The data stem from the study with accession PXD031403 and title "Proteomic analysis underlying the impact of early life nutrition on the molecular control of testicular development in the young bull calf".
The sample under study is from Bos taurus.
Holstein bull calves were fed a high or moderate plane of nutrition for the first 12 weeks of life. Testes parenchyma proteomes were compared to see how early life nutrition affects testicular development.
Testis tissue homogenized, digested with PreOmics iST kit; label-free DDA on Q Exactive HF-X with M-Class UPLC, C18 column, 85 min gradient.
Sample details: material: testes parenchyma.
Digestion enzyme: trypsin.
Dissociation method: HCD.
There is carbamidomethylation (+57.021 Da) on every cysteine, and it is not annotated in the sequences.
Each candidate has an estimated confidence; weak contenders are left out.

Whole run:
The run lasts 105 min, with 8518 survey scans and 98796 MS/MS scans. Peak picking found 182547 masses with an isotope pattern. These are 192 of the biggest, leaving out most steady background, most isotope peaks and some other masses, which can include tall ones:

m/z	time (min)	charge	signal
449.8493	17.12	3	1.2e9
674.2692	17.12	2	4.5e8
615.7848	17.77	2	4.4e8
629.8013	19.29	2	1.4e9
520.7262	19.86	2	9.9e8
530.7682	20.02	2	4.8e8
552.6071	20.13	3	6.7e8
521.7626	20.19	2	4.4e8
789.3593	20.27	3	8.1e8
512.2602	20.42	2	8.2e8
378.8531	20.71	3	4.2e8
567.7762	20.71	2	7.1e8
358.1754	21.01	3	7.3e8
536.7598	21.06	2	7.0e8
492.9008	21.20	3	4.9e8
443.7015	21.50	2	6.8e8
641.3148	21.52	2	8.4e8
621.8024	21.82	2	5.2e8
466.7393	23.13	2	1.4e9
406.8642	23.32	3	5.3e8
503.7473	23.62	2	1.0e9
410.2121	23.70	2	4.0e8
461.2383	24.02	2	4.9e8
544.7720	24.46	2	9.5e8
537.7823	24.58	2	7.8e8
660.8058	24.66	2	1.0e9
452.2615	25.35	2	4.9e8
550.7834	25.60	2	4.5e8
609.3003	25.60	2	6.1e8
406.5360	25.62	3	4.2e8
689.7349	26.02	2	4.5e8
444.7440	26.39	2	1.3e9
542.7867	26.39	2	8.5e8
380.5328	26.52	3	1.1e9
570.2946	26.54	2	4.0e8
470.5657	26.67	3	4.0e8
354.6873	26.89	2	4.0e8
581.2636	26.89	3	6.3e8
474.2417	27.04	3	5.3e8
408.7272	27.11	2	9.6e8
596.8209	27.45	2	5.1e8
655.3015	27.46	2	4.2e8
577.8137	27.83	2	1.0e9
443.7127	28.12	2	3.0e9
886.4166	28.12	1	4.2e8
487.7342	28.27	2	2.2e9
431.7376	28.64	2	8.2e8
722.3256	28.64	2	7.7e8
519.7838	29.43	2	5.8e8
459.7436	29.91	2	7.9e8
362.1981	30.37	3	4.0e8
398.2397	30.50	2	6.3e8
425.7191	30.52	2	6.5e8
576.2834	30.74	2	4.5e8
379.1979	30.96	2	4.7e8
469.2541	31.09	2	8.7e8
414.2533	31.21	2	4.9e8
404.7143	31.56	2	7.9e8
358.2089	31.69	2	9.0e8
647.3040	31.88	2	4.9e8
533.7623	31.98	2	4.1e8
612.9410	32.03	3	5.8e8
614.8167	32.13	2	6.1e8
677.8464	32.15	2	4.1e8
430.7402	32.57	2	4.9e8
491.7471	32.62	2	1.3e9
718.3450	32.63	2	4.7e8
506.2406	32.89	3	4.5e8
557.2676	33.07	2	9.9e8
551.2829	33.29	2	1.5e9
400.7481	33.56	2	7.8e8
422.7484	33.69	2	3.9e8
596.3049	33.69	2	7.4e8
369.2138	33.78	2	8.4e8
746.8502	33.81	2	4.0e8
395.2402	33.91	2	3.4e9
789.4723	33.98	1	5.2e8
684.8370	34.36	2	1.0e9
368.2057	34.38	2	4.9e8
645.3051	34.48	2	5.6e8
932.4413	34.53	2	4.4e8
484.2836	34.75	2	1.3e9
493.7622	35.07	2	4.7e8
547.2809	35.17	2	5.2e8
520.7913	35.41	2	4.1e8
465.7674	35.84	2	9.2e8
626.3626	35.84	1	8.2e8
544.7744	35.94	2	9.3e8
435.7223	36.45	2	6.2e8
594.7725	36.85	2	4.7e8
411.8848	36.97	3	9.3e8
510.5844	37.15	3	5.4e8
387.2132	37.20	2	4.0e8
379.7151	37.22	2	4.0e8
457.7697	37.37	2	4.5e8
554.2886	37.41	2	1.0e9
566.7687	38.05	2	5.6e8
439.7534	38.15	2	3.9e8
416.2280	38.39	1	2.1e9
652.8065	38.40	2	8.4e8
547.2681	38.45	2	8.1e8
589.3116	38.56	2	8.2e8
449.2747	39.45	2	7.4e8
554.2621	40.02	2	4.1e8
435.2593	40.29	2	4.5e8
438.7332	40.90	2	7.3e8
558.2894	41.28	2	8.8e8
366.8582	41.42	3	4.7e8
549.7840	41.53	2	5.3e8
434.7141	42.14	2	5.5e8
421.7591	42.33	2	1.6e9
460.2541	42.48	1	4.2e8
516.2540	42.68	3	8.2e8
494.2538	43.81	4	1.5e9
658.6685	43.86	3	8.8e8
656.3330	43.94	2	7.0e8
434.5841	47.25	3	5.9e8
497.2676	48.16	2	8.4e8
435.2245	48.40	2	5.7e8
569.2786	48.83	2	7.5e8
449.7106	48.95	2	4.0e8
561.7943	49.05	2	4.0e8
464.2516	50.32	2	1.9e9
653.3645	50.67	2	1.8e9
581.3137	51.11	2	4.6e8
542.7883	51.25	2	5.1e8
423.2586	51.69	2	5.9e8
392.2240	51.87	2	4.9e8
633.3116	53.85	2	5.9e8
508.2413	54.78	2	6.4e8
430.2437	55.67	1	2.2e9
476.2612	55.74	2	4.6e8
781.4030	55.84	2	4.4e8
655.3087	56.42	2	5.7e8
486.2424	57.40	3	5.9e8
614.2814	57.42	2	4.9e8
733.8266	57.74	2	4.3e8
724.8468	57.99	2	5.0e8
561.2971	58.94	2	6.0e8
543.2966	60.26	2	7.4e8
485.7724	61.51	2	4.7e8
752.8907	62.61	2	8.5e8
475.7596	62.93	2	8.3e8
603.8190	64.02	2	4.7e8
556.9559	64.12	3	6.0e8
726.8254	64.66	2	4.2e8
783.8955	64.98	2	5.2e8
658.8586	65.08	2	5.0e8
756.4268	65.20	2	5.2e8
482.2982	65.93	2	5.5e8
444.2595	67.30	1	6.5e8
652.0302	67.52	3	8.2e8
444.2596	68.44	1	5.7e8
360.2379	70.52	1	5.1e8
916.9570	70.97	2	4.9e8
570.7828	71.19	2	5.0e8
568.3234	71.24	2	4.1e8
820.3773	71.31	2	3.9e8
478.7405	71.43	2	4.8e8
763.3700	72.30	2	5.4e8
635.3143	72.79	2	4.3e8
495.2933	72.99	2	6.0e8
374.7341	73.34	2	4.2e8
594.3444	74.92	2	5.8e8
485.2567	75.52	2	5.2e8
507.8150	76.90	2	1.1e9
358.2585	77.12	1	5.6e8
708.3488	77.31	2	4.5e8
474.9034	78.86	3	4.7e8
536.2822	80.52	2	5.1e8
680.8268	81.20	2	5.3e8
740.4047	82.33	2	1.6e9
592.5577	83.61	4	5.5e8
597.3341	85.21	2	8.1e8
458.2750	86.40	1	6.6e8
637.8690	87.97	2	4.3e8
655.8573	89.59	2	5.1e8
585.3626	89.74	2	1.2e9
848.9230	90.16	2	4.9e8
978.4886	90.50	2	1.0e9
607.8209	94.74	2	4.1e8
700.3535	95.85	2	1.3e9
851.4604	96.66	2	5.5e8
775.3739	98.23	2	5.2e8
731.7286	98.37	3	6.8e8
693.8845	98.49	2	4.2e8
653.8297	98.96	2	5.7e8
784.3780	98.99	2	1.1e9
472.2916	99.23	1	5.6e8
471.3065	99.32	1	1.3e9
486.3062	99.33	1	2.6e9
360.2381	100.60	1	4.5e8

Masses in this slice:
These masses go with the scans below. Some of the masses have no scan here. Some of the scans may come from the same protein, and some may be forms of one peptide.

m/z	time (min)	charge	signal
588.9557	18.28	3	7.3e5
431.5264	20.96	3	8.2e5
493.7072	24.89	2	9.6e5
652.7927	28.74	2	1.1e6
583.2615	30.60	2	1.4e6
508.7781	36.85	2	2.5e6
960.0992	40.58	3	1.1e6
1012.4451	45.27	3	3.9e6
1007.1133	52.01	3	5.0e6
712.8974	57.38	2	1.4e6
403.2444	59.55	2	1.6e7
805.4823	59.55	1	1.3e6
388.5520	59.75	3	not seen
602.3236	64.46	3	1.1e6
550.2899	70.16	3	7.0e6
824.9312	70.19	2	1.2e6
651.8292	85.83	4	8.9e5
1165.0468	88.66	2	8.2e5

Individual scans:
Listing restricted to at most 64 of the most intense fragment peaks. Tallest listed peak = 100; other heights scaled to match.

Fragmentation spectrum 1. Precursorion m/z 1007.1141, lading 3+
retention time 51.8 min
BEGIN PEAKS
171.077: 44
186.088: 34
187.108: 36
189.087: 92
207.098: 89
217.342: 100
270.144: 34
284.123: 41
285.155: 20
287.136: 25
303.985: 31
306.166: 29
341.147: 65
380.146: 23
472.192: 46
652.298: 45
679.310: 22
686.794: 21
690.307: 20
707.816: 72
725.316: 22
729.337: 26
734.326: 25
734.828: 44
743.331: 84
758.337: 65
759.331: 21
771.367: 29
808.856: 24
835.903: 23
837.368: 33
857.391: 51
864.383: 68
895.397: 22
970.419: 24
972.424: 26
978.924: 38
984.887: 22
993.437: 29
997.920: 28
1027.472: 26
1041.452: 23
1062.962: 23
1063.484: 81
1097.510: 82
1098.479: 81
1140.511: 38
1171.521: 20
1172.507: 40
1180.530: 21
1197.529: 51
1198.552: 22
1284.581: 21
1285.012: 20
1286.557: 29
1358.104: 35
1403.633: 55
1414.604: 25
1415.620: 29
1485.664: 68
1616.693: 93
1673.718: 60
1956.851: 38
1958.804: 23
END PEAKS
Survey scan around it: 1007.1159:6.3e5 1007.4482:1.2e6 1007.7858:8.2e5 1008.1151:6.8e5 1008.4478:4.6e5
Best match: YTDLPHGATSENQAMGPADPASESTGQVST (good)
From: dCTP pyrophosphatase 1 (DCTPP1, Q32KY6)
Peak labels:
- 207.098: y_2
- 306.166: y_3
- 895.397: y_9
- 1063.484: y_11
- 1403.633: y_15
- 380.146: b_3
- 1172.507: b_11
- 1286.557: b_12
- 1414.604: b_13
- 707.816: b_13 2+
- 1485.664: b_14
- 743.331: b_14 2+
- 1616.693: b_15
- 808.856: b_15 2+
- 1673.718: b_16
- 837.368: b_16 2+
- 1956.851: b_19
- 978.924: b_19 2+
- 1062.962: b_21 2+
- 189.087: y_2-H2O
- 1958.804: y_20-H2O
- 734.326: b_14-H2O 2+
- 734.828: b_14-NH3 2+
- 970.419: b_19-NH3 2+
- 186.088: int. GQ
- 187.108: int. VS
- 284.123: int. PAD
- 285.155: int. GQV
- 287.136: int. TGQ
- 341.147: int. GPAD

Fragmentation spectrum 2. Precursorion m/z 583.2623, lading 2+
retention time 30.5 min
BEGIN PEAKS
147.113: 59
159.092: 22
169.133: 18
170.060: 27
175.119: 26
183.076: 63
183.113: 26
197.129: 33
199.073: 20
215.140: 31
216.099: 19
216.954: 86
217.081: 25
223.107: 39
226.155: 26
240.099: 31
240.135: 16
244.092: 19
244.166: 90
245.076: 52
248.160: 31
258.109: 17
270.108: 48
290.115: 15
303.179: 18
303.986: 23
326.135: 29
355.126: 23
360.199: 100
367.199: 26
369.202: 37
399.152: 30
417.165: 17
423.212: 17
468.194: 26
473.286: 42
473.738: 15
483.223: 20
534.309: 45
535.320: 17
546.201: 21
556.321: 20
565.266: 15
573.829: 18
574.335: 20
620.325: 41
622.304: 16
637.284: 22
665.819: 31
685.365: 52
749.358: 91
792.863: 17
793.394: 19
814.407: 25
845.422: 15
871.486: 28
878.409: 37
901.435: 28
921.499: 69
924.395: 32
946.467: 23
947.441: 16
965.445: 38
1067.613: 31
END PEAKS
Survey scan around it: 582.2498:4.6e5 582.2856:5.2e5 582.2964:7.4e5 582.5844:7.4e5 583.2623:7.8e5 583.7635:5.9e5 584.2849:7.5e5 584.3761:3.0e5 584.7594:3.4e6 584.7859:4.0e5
Best match: [Acetyl]-SASEEM[Oxidation]LGGAR (firm)
From: dCTP pyrophosphatase 1 (DCTPP1, Q32KY6)
Peak labels:
- 175.119: y_1
- 303.179: y_3
- 360.199: y_4
- 473.286: y_5
- 620.325: y_6
- 749.358: y_7
- 878.409: y_8
- 965.445: y_9
- 483.223: y_9 2+
- 417.165: b_4
- 546.201: b_5
- 556.321: y_6-CH4SO
- 685.365: y_7-CH4SO
- 814.407: y_8-CH4SO
- 947.441: y_9-H2O
- 183.076: b_2-H2O
- 270.108: b_3-H2O
- 399.152: b_4-H2O

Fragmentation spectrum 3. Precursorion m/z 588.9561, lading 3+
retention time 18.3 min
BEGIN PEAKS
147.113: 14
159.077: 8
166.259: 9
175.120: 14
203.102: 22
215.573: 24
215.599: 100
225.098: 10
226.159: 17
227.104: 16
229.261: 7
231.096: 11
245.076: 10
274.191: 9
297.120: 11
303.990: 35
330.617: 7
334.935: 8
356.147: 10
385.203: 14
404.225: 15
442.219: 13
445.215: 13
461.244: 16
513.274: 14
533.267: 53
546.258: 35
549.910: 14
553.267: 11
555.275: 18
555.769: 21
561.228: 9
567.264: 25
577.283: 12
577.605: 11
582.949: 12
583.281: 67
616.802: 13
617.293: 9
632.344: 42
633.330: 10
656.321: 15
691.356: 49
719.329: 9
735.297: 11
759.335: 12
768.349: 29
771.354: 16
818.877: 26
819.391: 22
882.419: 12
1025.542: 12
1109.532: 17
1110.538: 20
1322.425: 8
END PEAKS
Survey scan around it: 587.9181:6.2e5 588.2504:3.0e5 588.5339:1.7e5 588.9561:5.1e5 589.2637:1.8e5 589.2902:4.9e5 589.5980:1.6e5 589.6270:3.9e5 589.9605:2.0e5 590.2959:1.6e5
Best match: KPEEATPENHVEGTAR (firm)
From: Zinc fingers and homeoboxes protein 2 (ZHX2, F1MTC3)
Peak labels:
- 175.120: y_1
- 404.225: y_4
- 533.267: y_5
- 632.344: y_6
- 385.203: y_7 2+
- 442.219: y_8 2+
- 1109.532: y_10
- 818.877: y_15 2+
- 226.159: b_2
- 555.275: b_5
- 656.321: b_6
- 882.419: b_8
- 567.264: b_10 2+
- 616.802: b_11 2+
- 546.258: y_10-H2O 2+
- 582.949: parent-H2O 3+
- 583.281: parent-NH3 3+
- 356.147: int. PEE
- 1110.538: y_10 isotope

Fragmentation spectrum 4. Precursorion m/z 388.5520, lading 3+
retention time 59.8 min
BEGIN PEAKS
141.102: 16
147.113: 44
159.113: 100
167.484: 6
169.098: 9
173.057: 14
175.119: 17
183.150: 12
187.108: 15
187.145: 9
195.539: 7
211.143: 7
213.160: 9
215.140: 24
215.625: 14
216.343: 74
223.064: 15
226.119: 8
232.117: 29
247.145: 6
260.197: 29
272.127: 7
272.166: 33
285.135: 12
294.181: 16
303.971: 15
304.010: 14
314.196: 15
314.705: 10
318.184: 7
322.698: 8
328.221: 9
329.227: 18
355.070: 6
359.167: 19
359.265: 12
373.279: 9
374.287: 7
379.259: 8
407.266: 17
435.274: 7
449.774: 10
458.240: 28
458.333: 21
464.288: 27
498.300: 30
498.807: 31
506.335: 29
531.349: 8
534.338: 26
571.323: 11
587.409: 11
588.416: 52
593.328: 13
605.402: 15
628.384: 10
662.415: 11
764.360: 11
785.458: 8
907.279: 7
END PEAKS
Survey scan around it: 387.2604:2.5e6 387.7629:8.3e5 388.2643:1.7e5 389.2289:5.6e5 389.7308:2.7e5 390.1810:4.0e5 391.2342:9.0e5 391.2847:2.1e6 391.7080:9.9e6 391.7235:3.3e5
Best match: SDRVLEGFIK (firm)
From: Protein disulfide isomerase CRELD1 (CRELD1, Q5EA46)
Peak labels:
- 147.113: y_1
- 260.197: y_2
- 407.266: y_3
- 464.288: y_4
- 593.328: y_5
- 359.167: b_3
- 458.240: b_4
- 571.323: b_5

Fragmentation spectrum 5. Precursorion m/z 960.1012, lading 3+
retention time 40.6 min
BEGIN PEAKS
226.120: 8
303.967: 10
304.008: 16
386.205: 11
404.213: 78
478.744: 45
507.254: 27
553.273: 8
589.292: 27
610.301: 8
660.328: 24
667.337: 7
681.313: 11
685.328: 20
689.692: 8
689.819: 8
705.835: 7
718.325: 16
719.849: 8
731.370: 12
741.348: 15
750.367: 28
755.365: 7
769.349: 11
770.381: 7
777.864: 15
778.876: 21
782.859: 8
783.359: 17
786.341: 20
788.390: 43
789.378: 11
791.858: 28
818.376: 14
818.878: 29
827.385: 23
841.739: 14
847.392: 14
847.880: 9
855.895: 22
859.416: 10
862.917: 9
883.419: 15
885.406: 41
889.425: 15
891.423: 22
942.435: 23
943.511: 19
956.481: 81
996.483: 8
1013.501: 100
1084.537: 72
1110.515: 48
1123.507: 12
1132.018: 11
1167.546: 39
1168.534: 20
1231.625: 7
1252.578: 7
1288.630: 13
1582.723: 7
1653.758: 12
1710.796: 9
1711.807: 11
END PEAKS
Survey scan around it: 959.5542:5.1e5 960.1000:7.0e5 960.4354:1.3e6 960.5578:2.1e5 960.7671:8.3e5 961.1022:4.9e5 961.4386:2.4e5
Best match: EKSSETN[Deamidated]GYLDSAQEGPAAGPGEPGTTAR (tentative)
From: Neutral amino acid transporter A (SLC1A4, A2VDL4), if the peptide is right
Peak labels:
- 731.370: y_7
- 788.390: y_8
- 1013.501: y_11
- 507.254: y_11 2+
- 1084.537: y_12
- 827.385: y_18 2+
- 770.381: y_8-H2O
- 996.483: y_11-NH3
- 818.878: y_18-NH3 2+
- 226.120: int. GPA

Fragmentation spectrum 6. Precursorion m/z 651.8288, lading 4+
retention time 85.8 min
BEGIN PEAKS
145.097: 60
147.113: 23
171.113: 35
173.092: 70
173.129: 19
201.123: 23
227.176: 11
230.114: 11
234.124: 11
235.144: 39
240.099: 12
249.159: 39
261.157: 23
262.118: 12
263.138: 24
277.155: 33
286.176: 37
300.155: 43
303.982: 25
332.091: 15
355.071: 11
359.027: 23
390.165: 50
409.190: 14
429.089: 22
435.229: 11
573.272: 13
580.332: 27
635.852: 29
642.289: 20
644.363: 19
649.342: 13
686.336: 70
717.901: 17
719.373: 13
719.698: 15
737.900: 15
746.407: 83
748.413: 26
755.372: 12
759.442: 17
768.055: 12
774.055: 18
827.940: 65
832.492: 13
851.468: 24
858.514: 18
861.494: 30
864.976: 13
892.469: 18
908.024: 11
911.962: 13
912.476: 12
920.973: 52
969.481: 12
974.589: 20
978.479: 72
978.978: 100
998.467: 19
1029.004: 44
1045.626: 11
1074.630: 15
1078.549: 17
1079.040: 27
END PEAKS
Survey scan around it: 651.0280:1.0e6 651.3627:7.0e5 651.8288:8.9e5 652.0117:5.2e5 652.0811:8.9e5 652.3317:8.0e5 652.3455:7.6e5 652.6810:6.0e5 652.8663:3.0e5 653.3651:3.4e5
Best match: TALYVTPLDRVTEFGGELHEDGGK (firm)
From: CGG triplet repeat binding protein 1 (CGGBP1, G3MZ52)
Peak labels:
- 147.113: y_1
- 261.157: y_3
- 642.289: y_6
- 755.372: y_7
- 998.467: y_10
- 573.272: y_11 2+
- 978.479: y_18 2+
- 1029.004: y_19 2+
- 686.336: y_19 3+
- 1078.549: y_20 2+
- 719.373: y_20 3+
- 173.092: b_2
- 286.176: b_3
- 746.407: b_7
- 969.481: y_18-H2O 2+
- 145.097: a_2
- 262.118: int. FGG
- 300.155: int. GEL
- 978.978: y_18 2+ isotope

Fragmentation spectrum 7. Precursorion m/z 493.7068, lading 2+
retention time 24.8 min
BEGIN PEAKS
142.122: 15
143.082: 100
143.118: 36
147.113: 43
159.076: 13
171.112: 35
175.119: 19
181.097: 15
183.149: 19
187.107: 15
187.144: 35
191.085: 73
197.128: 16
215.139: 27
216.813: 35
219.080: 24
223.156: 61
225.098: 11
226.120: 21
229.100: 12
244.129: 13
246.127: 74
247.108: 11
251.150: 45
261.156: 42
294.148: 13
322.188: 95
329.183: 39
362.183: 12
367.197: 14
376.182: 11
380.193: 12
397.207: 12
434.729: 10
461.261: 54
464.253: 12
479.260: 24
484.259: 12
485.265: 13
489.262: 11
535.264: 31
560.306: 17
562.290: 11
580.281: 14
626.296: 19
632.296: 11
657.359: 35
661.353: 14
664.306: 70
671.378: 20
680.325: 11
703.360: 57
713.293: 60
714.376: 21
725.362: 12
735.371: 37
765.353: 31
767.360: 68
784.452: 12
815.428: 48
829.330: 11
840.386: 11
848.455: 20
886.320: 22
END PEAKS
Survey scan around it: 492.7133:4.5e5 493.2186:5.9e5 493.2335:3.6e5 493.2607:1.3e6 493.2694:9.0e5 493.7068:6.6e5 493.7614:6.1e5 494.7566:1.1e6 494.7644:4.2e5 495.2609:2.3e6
Best match: CICADGYK (good)
From: Protein disulfide isomerase CRELD1 (CRELD1, Q5EA46)
Peak labels:
- 147.113: y_1
- 367.197: y_3
- 713.293: y_6
- 246.127: a_2

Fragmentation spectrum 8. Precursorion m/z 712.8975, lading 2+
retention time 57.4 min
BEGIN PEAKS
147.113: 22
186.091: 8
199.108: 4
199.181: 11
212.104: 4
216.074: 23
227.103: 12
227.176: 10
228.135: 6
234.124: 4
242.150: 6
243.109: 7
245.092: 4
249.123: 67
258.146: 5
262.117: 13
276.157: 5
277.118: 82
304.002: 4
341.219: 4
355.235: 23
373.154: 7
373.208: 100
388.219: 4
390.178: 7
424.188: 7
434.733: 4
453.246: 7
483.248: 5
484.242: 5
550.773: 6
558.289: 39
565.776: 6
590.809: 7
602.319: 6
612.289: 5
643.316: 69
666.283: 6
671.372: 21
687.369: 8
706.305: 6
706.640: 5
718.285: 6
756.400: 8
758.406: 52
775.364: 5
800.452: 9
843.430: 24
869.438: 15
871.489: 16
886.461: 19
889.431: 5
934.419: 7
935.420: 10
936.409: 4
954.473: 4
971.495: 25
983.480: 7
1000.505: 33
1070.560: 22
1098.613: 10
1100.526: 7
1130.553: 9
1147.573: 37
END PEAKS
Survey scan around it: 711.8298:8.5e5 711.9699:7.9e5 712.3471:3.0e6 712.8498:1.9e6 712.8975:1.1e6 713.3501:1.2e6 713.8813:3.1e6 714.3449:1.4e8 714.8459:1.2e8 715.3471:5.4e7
Best match: LLQVQSIPGAENR (firm)
From: mRNA-decapping enzyme 1B (DCP1B, Q3SZL6)
Peak labels:
- 643.316: y_6
- 756.400: y_7
- 843.430: y_8
- 971.495: y_9
- 1070.560: y_10
- 227.176: b_2
- 355.235: b_3
- 954.473: y_9-NH3
- 590.809: y_11-H2O 2+
- 199.181: a_2
- 341.219: int. LQV
Likely interfering peptide: FEFNQSLGQPEK, 2+, precursor 712.35. Ions: y_1 147.113, y_2 276.157, b_2 277.118, y_3 373.208, b_3 424.188, y_5 558.289, y_6 671.372, y_7 758.406, y_8 886.461, y_9 1000.505, y_10 1147.573

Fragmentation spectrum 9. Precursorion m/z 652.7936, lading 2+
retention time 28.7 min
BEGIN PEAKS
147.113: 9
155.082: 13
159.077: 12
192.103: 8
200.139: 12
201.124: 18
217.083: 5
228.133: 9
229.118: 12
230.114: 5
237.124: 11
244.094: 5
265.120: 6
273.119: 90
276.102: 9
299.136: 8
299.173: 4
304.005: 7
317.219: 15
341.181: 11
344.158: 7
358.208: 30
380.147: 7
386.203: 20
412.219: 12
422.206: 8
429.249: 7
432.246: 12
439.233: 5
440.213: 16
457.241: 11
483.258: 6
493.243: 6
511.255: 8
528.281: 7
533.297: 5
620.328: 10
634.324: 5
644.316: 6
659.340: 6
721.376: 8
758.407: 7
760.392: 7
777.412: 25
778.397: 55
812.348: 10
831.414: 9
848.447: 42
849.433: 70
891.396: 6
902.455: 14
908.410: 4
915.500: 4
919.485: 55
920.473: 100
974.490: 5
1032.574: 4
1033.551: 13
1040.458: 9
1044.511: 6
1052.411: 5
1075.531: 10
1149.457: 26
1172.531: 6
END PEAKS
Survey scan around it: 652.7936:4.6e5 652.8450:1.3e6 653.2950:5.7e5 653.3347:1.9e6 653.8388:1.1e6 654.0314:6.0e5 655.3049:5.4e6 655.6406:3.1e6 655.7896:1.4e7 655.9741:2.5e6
Best match: YTDLPHGATSEN (speculative)
From: dCTP pyrophosphatase 1 (DCTPP1, Q32KY6), if the peptide is right
Peak labels:
- 812.348: y_8
- 1040.458: y_10
- 265.120: b_2
- 380.147: b_3
- 1172.531: b_11
- 244.094: y_2-H2O
- 908.410: y_9-NH3
- 237.124: a_2

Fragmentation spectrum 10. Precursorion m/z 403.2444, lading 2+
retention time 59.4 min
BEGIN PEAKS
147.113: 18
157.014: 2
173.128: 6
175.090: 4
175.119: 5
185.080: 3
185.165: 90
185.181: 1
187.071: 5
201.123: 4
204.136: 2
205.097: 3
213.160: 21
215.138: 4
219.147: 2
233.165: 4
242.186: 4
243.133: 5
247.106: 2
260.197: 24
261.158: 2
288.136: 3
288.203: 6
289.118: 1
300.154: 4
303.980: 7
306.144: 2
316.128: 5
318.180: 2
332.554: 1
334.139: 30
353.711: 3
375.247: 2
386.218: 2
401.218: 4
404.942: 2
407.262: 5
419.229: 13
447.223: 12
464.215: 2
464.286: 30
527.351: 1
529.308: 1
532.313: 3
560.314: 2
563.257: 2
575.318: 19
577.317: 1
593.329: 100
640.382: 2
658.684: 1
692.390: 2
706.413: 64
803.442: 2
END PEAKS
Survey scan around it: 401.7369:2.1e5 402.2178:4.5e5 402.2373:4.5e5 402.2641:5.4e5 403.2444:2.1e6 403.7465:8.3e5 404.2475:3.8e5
Compared with scan 4, this peptide measures about 358.16 Da lighter. Shared peaks include that scan's y_1, y_2, y_3, y_4 and y_5. Moved by the same mass: that scan's b_5 to 213.160 (b_2 here).
Best match: VLEGFIK (firm)
From: Protein disulfide isomerase CRELD1 (CRELD1, Q5EA46)
Peak labels:
- 147.113: y_1
- 260.197: y_2
- 407.262: y_3
- 464.286: y_4
- 593.329: y_5
- 706.413: y_6
- 353.711: y_6 2+
- 213.160: b_2
- 242.186: y_2-H2O
- 575.318: y_5-H2O
- 185.165: a_2
- 187.071: int. EG
- 205.097: int. GF
- 215.138: int. LE-CO
- 233.165: int. FI-CO
- 243.133: int. LE
- 261.158: int. FI
- 300.154: int. LEG
- 316.128: int. EGF-H2O
- 318.180: int. GFI
- 334.139: int. EGF
- 447.223: int. LEGF

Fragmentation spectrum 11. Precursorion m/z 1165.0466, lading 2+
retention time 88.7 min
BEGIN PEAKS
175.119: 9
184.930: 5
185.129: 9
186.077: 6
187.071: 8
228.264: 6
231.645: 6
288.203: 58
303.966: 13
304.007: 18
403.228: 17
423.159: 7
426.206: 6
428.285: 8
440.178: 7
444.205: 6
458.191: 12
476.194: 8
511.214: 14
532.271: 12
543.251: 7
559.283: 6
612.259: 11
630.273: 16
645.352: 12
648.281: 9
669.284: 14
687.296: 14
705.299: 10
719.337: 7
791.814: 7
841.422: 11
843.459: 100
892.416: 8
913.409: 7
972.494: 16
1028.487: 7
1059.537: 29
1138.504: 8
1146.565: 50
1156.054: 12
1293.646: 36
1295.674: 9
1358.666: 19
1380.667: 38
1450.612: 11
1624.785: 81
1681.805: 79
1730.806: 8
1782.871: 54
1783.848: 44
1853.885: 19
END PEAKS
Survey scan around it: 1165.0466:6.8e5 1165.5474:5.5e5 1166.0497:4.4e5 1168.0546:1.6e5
Best match: GESTTATGPFSFSSEPTLEDIR (firm)
From: dCTP pyrophosphatase 1 (DCTPP1, Q32KY6)
Peak labels:
- 175.119: y_1
- 288.203: y_2
- 403.228: y_3
- 532.271: y_4
- 645.352: y_5
- 843.459: y_7
- 972.494: y_8
- 1059.537: y_9
- 1146.565: y_10
- 1293.646: y_11
- 1380.667: y_12
- 1624.785: y_14
- 1681.805: y_15
- 841.422: y_15 2+
- 1782.871: y_16
- 1853.885: y_17
- 1028.487: y_19 2+
- 187.071: b_2
- 476.194: b_5
- 648.281: b_7
- 705.299: b_8
- 458.191: b_5-H2O
- 630.273: b_7-H2O
- 687.296: b_8-H2O
- 1156.054: parent-H2O 2+

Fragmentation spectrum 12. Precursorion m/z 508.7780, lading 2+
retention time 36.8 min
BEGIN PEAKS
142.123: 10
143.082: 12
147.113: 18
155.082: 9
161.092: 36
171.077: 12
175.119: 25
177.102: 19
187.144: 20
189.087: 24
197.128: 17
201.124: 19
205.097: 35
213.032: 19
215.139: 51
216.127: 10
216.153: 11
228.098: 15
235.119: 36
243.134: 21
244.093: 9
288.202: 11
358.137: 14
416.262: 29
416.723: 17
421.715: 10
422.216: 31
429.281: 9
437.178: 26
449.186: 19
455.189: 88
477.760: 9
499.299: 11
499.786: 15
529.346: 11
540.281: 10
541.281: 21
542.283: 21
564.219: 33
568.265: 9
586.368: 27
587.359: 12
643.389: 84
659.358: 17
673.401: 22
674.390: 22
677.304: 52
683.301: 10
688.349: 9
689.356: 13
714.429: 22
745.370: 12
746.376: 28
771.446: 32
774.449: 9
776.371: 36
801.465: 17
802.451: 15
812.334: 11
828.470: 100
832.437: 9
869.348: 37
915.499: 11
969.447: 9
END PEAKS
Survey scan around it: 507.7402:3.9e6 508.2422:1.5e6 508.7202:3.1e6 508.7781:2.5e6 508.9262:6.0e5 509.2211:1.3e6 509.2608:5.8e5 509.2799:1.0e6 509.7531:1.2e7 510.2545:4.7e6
Best match: TSGGAGGLGALR (firm)
From: Desmin (DES, O62654)
Peak labels:
- 175.119: y_1
- 288.202: y_2
- 416.262: y_4
- 529.346: y_5
- 586.368: y_6
- 643.389: y_7
- 714.429: y_8
- 771.446: y_9
- 828.470: y_10
- 915.499: y_11
- 189.087: b_2
- 171.077: b_2-H2O
- 228.098: b_3-H2O
- 161.092: a_2

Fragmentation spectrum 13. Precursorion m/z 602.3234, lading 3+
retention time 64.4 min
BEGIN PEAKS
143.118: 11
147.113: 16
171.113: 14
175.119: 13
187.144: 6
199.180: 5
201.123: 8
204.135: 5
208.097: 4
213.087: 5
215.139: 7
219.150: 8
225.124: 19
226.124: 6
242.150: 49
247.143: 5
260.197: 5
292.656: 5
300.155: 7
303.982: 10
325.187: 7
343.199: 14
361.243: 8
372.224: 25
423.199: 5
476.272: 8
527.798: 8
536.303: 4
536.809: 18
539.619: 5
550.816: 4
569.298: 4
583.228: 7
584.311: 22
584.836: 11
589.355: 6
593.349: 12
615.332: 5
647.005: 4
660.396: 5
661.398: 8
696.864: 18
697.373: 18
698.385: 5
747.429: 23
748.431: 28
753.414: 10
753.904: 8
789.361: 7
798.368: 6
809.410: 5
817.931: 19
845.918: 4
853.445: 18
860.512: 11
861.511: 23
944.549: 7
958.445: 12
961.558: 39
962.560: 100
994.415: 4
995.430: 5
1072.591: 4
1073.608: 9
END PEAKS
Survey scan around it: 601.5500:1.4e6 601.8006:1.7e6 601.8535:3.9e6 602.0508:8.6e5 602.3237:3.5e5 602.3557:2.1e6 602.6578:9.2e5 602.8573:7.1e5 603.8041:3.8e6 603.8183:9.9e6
Best match: VAEIYEEELRELRR (firm)
From: Desmin (DES, O62654)
Peak labels:
- 175.119: y_1
- 550.816: y_8 2+
- 615.332: y_9 2+
- 696.864: y_10 2+
- 753.414: y_11 2+
- 817.931: y_12 2+
- 853.445: y_13 2+
- 569.298: y_13 3+
- 171.113: b_2
- 300.155: b_3
- 809.410: y_12-NH3 2+
- 143.118: a_2
Likely interfering peptide: IQTLSAIDTIK, 2+, precursor 601.85. Ions: y_1 147.113, b_2 242.150, y_2 260.197, b_3 343.199, y_3 361.243, y_4 476.272, y_5 589.355, y_6 660.396, y_7 747.429, y_8 860.512, y_9 961.558

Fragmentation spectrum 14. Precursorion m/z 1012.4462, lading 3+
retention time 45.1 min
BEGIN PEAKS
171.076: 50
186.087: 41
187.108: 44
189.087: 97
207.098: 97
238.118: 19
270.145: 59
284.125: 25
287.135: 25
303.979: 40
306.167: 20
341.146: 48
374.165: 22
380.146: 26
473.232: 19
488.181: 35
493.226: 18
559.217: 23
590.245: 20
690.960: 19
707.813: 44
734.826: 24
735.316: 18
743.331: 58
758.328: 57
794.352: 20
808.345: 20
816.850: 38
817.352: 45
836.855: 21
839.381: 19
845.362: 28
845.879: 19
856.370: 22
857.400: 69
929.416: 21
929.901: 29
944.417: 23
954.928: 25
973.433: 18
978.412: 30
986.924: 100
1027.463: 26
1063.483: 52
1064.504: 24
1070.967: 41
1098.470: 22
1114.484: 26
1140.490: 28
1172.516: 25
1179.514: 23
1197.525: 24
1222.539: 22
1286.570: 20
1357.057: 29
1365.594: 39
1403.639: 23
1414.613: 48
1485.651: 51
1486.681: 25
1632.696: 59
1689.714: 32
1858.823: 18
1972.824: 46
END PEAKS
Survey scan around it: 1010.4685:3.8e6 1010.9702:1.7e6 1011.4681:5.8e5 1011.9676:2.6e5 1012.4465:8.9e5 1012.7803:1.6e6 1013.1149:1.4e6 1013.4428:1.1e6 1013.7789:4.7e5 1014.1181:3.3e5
Against scan 1, this peptide measures about 16.00 Da heavier. Recurring here: scan 1's b_13, b_13 2+, b_14, b_14 2+, y_2, y_3, y_11 and y_15. Moved by the same mass, divided by the ion's charge: that scan's b_15 to 1632.696, b_15 2+ to 816.850, b_16 to 1689.714, b_16 2+ to 845.362, b_19 to 1972.824.
Best match: YTDLPHGATSENQAM[Oxidation]GPADPASESTGQVST (firm)
From: dCTP pyrophosphatase 1 (DCTPP1, Q32KY6)
Peak labels:
- 207.098: y_2
- 306.167: y_3
- 1063.483: y_11
- 1403.639: y_15
- 380.146: b_3
- 493.226: b_4
- 1172.516: b_11
- 1286.570: b_12
- 1414.613: b_13
- 707.813: b_13 2+
- 1485.651: b_14
- 743.331: b_14 2+
- 1632.696: b_15
- 816.850: b_15 2+
- 1689.714: b_16
- 845.362: b_16 2+
- 929.416: b_18 2+
- 1972.824: b_19
- 986.924: b_19 2+
- 1070.967: b_21 2+
- 1114.484: b_22 2+
- 1222.539: b_24 2+
- 1365.594: b_27 2+
- 189.087: y_2-H2O
- 473.232: y_5-H2O
- 734.826: b_14-NH3 2+
- 808.345: b_15-NH3 2+
- 836.855: b_16-NH3 2+
- 978.412: b_19-NH3 2+
- 1357.057: b_27-NH3 2+
- 186.087: int. GQ
- 187.108: int. VS
- 284.125: int. PAD
- 287.135: int. TGQ
- 341.146: int. GPAD
- 374.165: int. STGQ
- 817.352: b_15 2+ isotope

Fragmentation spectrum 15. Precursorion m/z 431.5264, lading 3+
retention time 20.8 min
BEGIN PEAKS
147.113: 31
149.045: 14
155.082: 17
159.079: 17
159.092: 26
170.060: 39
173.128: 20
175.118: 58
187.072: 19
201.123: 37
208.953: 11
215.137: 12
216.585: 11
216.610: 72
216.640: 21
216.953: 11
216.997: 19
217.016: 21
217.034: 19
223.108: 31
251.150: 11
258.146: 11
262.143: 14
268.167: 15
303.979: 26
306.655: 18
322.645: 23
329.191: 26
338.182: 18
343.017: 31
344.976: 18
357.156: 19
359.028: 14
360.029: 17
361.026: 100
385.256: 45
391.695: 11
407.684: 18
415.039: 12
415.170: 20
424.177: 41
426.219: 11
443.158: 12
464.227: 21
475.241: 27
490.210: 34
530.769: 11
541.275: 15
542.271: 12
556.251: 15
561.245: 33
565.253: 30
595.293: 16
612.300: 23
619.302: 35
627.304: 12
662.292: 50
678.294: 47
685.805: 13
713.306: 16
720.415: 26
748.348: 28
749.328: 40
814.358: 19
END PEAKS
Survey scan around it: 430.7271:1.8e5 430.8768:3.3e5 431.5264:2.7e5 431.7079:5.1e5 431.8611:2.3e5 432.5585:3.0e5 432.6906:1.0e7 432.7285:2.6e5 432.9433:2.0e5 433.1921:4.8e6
Best match: YSDLSDHHYR (firm)
From: RNA-binding protein 7 (RBM7, Q3MHY8)
Peak labels:
- 175.118: y_1
- 338.182: y_2
- 475.241: y_3
- 612.300: y_4
- 306.655: y_4 2+
- 814.358: y_6
- 407.684: y_6 2+
- 464.227: y_7 2+
- 565.253: y_9 2+
- 556.251: y_9-H2O 2+
- 223.108: a_2

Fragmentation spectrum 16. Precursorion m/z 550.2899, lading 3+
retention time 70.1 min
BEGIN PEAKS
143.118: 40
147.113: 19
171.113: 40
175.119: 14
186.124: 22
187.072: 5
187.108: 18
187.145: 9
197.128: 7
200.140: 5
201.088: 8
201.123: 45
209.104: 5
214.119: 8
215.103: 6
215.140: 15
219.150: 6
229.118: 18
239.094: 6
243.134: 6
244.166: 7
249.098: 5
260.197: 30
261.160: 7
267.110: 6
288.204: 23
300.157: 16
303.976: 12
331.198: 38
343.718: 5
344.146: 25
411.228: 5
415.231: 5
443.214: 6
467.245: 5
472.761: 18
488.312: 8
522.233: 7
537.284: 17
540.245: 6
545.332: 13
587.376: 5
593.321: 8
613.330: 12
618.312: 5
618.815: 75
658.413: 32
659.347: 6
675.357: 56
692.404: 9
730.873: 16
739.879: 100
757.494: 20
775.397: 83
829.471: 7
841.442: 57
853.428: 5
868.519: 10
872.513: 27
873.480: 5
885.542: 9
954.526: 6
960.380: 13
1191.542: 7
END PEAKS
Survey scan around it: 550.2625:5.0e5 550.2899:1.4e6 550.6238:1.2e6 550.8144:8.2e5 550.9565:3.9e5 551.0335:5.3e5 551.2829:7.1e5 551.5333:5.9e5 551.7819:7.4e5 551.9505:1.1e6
Compared with scan 13, this peptide measures about 156.10 Da lighter. Shared peaks include scan 13's b_2, b_3 and y_1. Moved by the same mass, divided by the ion's charge: that scan's y_8 2+ to 472.761 (y_7 2+ here), y_9 2+ to 537.284 (y_8 2+ here), y_10 2+ to 618.815 (y_9 2+ here), y_11 2+ to 675.357 (y_10 2+ here), y_12 2+ to 739.879 (y_11 2+ here).
Best match: VAEIYEEELRELR (firm)
From: Desmin (DES, O62654)
Peak labels:
- 175.119: y_1
- 288.204: y_2
- 343.718: y_5 2+
- 472.761: y_7 2+
- 537.284: y_8 2+
- 618.815: y_9 2+
- 675.357: y_10 2+
- 739.879: y_11 2+
- 775.397: y_12 2+
- 171.113: b_2
- 300.157: b_3
- 730.873: y_11-H2O 2+
- 143.118: a_2
- 201.088: int. AE
- 215.140: int. EI-CO
- 243.134: int. EI

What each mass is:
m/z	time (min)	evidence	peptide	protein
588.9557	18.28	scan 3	KPEEATPENHVEGTAR	ZHX2
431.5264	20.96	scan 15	YSDLSDHHYR	RBM7
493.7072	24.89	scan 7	CICADGYK	CRELD1
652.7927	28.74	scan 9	YTDLPHGATSEN (only a guess)	DCTPP1, if the peptide is right
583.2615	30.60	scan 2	[Acetyl]-SASEEM[Oxidation]LGGAR	DCTPP1
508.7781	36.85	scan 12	TSGGAGGLGALR	DES
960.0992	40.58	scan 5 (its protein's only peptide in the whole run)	EKSSETN[Deamidated]GYLDSAQEGPAAGPGEPGTTAR (uncertain)	SLC1A4, if the peptide is right (rests on one peptide)
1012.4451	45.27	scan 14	YTDLPHGATSENQAM[Oxidation]GPADPASESTGQVST	DCTPP1
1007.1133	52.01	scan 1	YTDLPHGATSENQAMGPADPASESTGQVST	DCTPP1
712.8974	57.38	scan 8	LLQVQSIPGAENR	DCP1B
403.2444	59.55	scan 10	VLEGFIK	CRELD1
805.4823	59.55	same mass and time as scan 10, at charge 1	VLEGFIK	CRELD1
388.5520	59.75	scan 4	SDRVLEGFIK	CRELD1
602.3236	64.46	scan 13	VAEIYEEELRELRR	DES
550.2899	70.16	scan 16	VAEIYEEELRELR	DES
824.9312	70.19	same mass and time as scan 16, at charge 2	VAEIYEEELRELR	DES
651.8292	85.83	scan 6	TALYVTPLDRVTEFGGELHEDGGK	CGGBP1
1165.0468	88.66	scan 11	GESTTATGPFSFSSEPTLEDIR	DCTPP1

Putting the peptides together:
- Scans 1, 2, 11 and 14: 3 peptides of dCTP pyrophosphatase 1 (DCTPP1, Q32KY6). These scans cover residues 2-34 and 140-169 of its 169 residues. Scan 9 may belong here too.
- Scans 4, 7 and 10: 3 peptides of Protein disulfide isomerase CRELD1 (CRELD1, Q5EA46). These scans cover residues 330-337 and 409-418 of its 420 residues.
- Scans 12, 13 and 16: 3 peptides of Desmin (DES, O62654). These scans cover residues 59-70 and 151-164 of its 470 residues.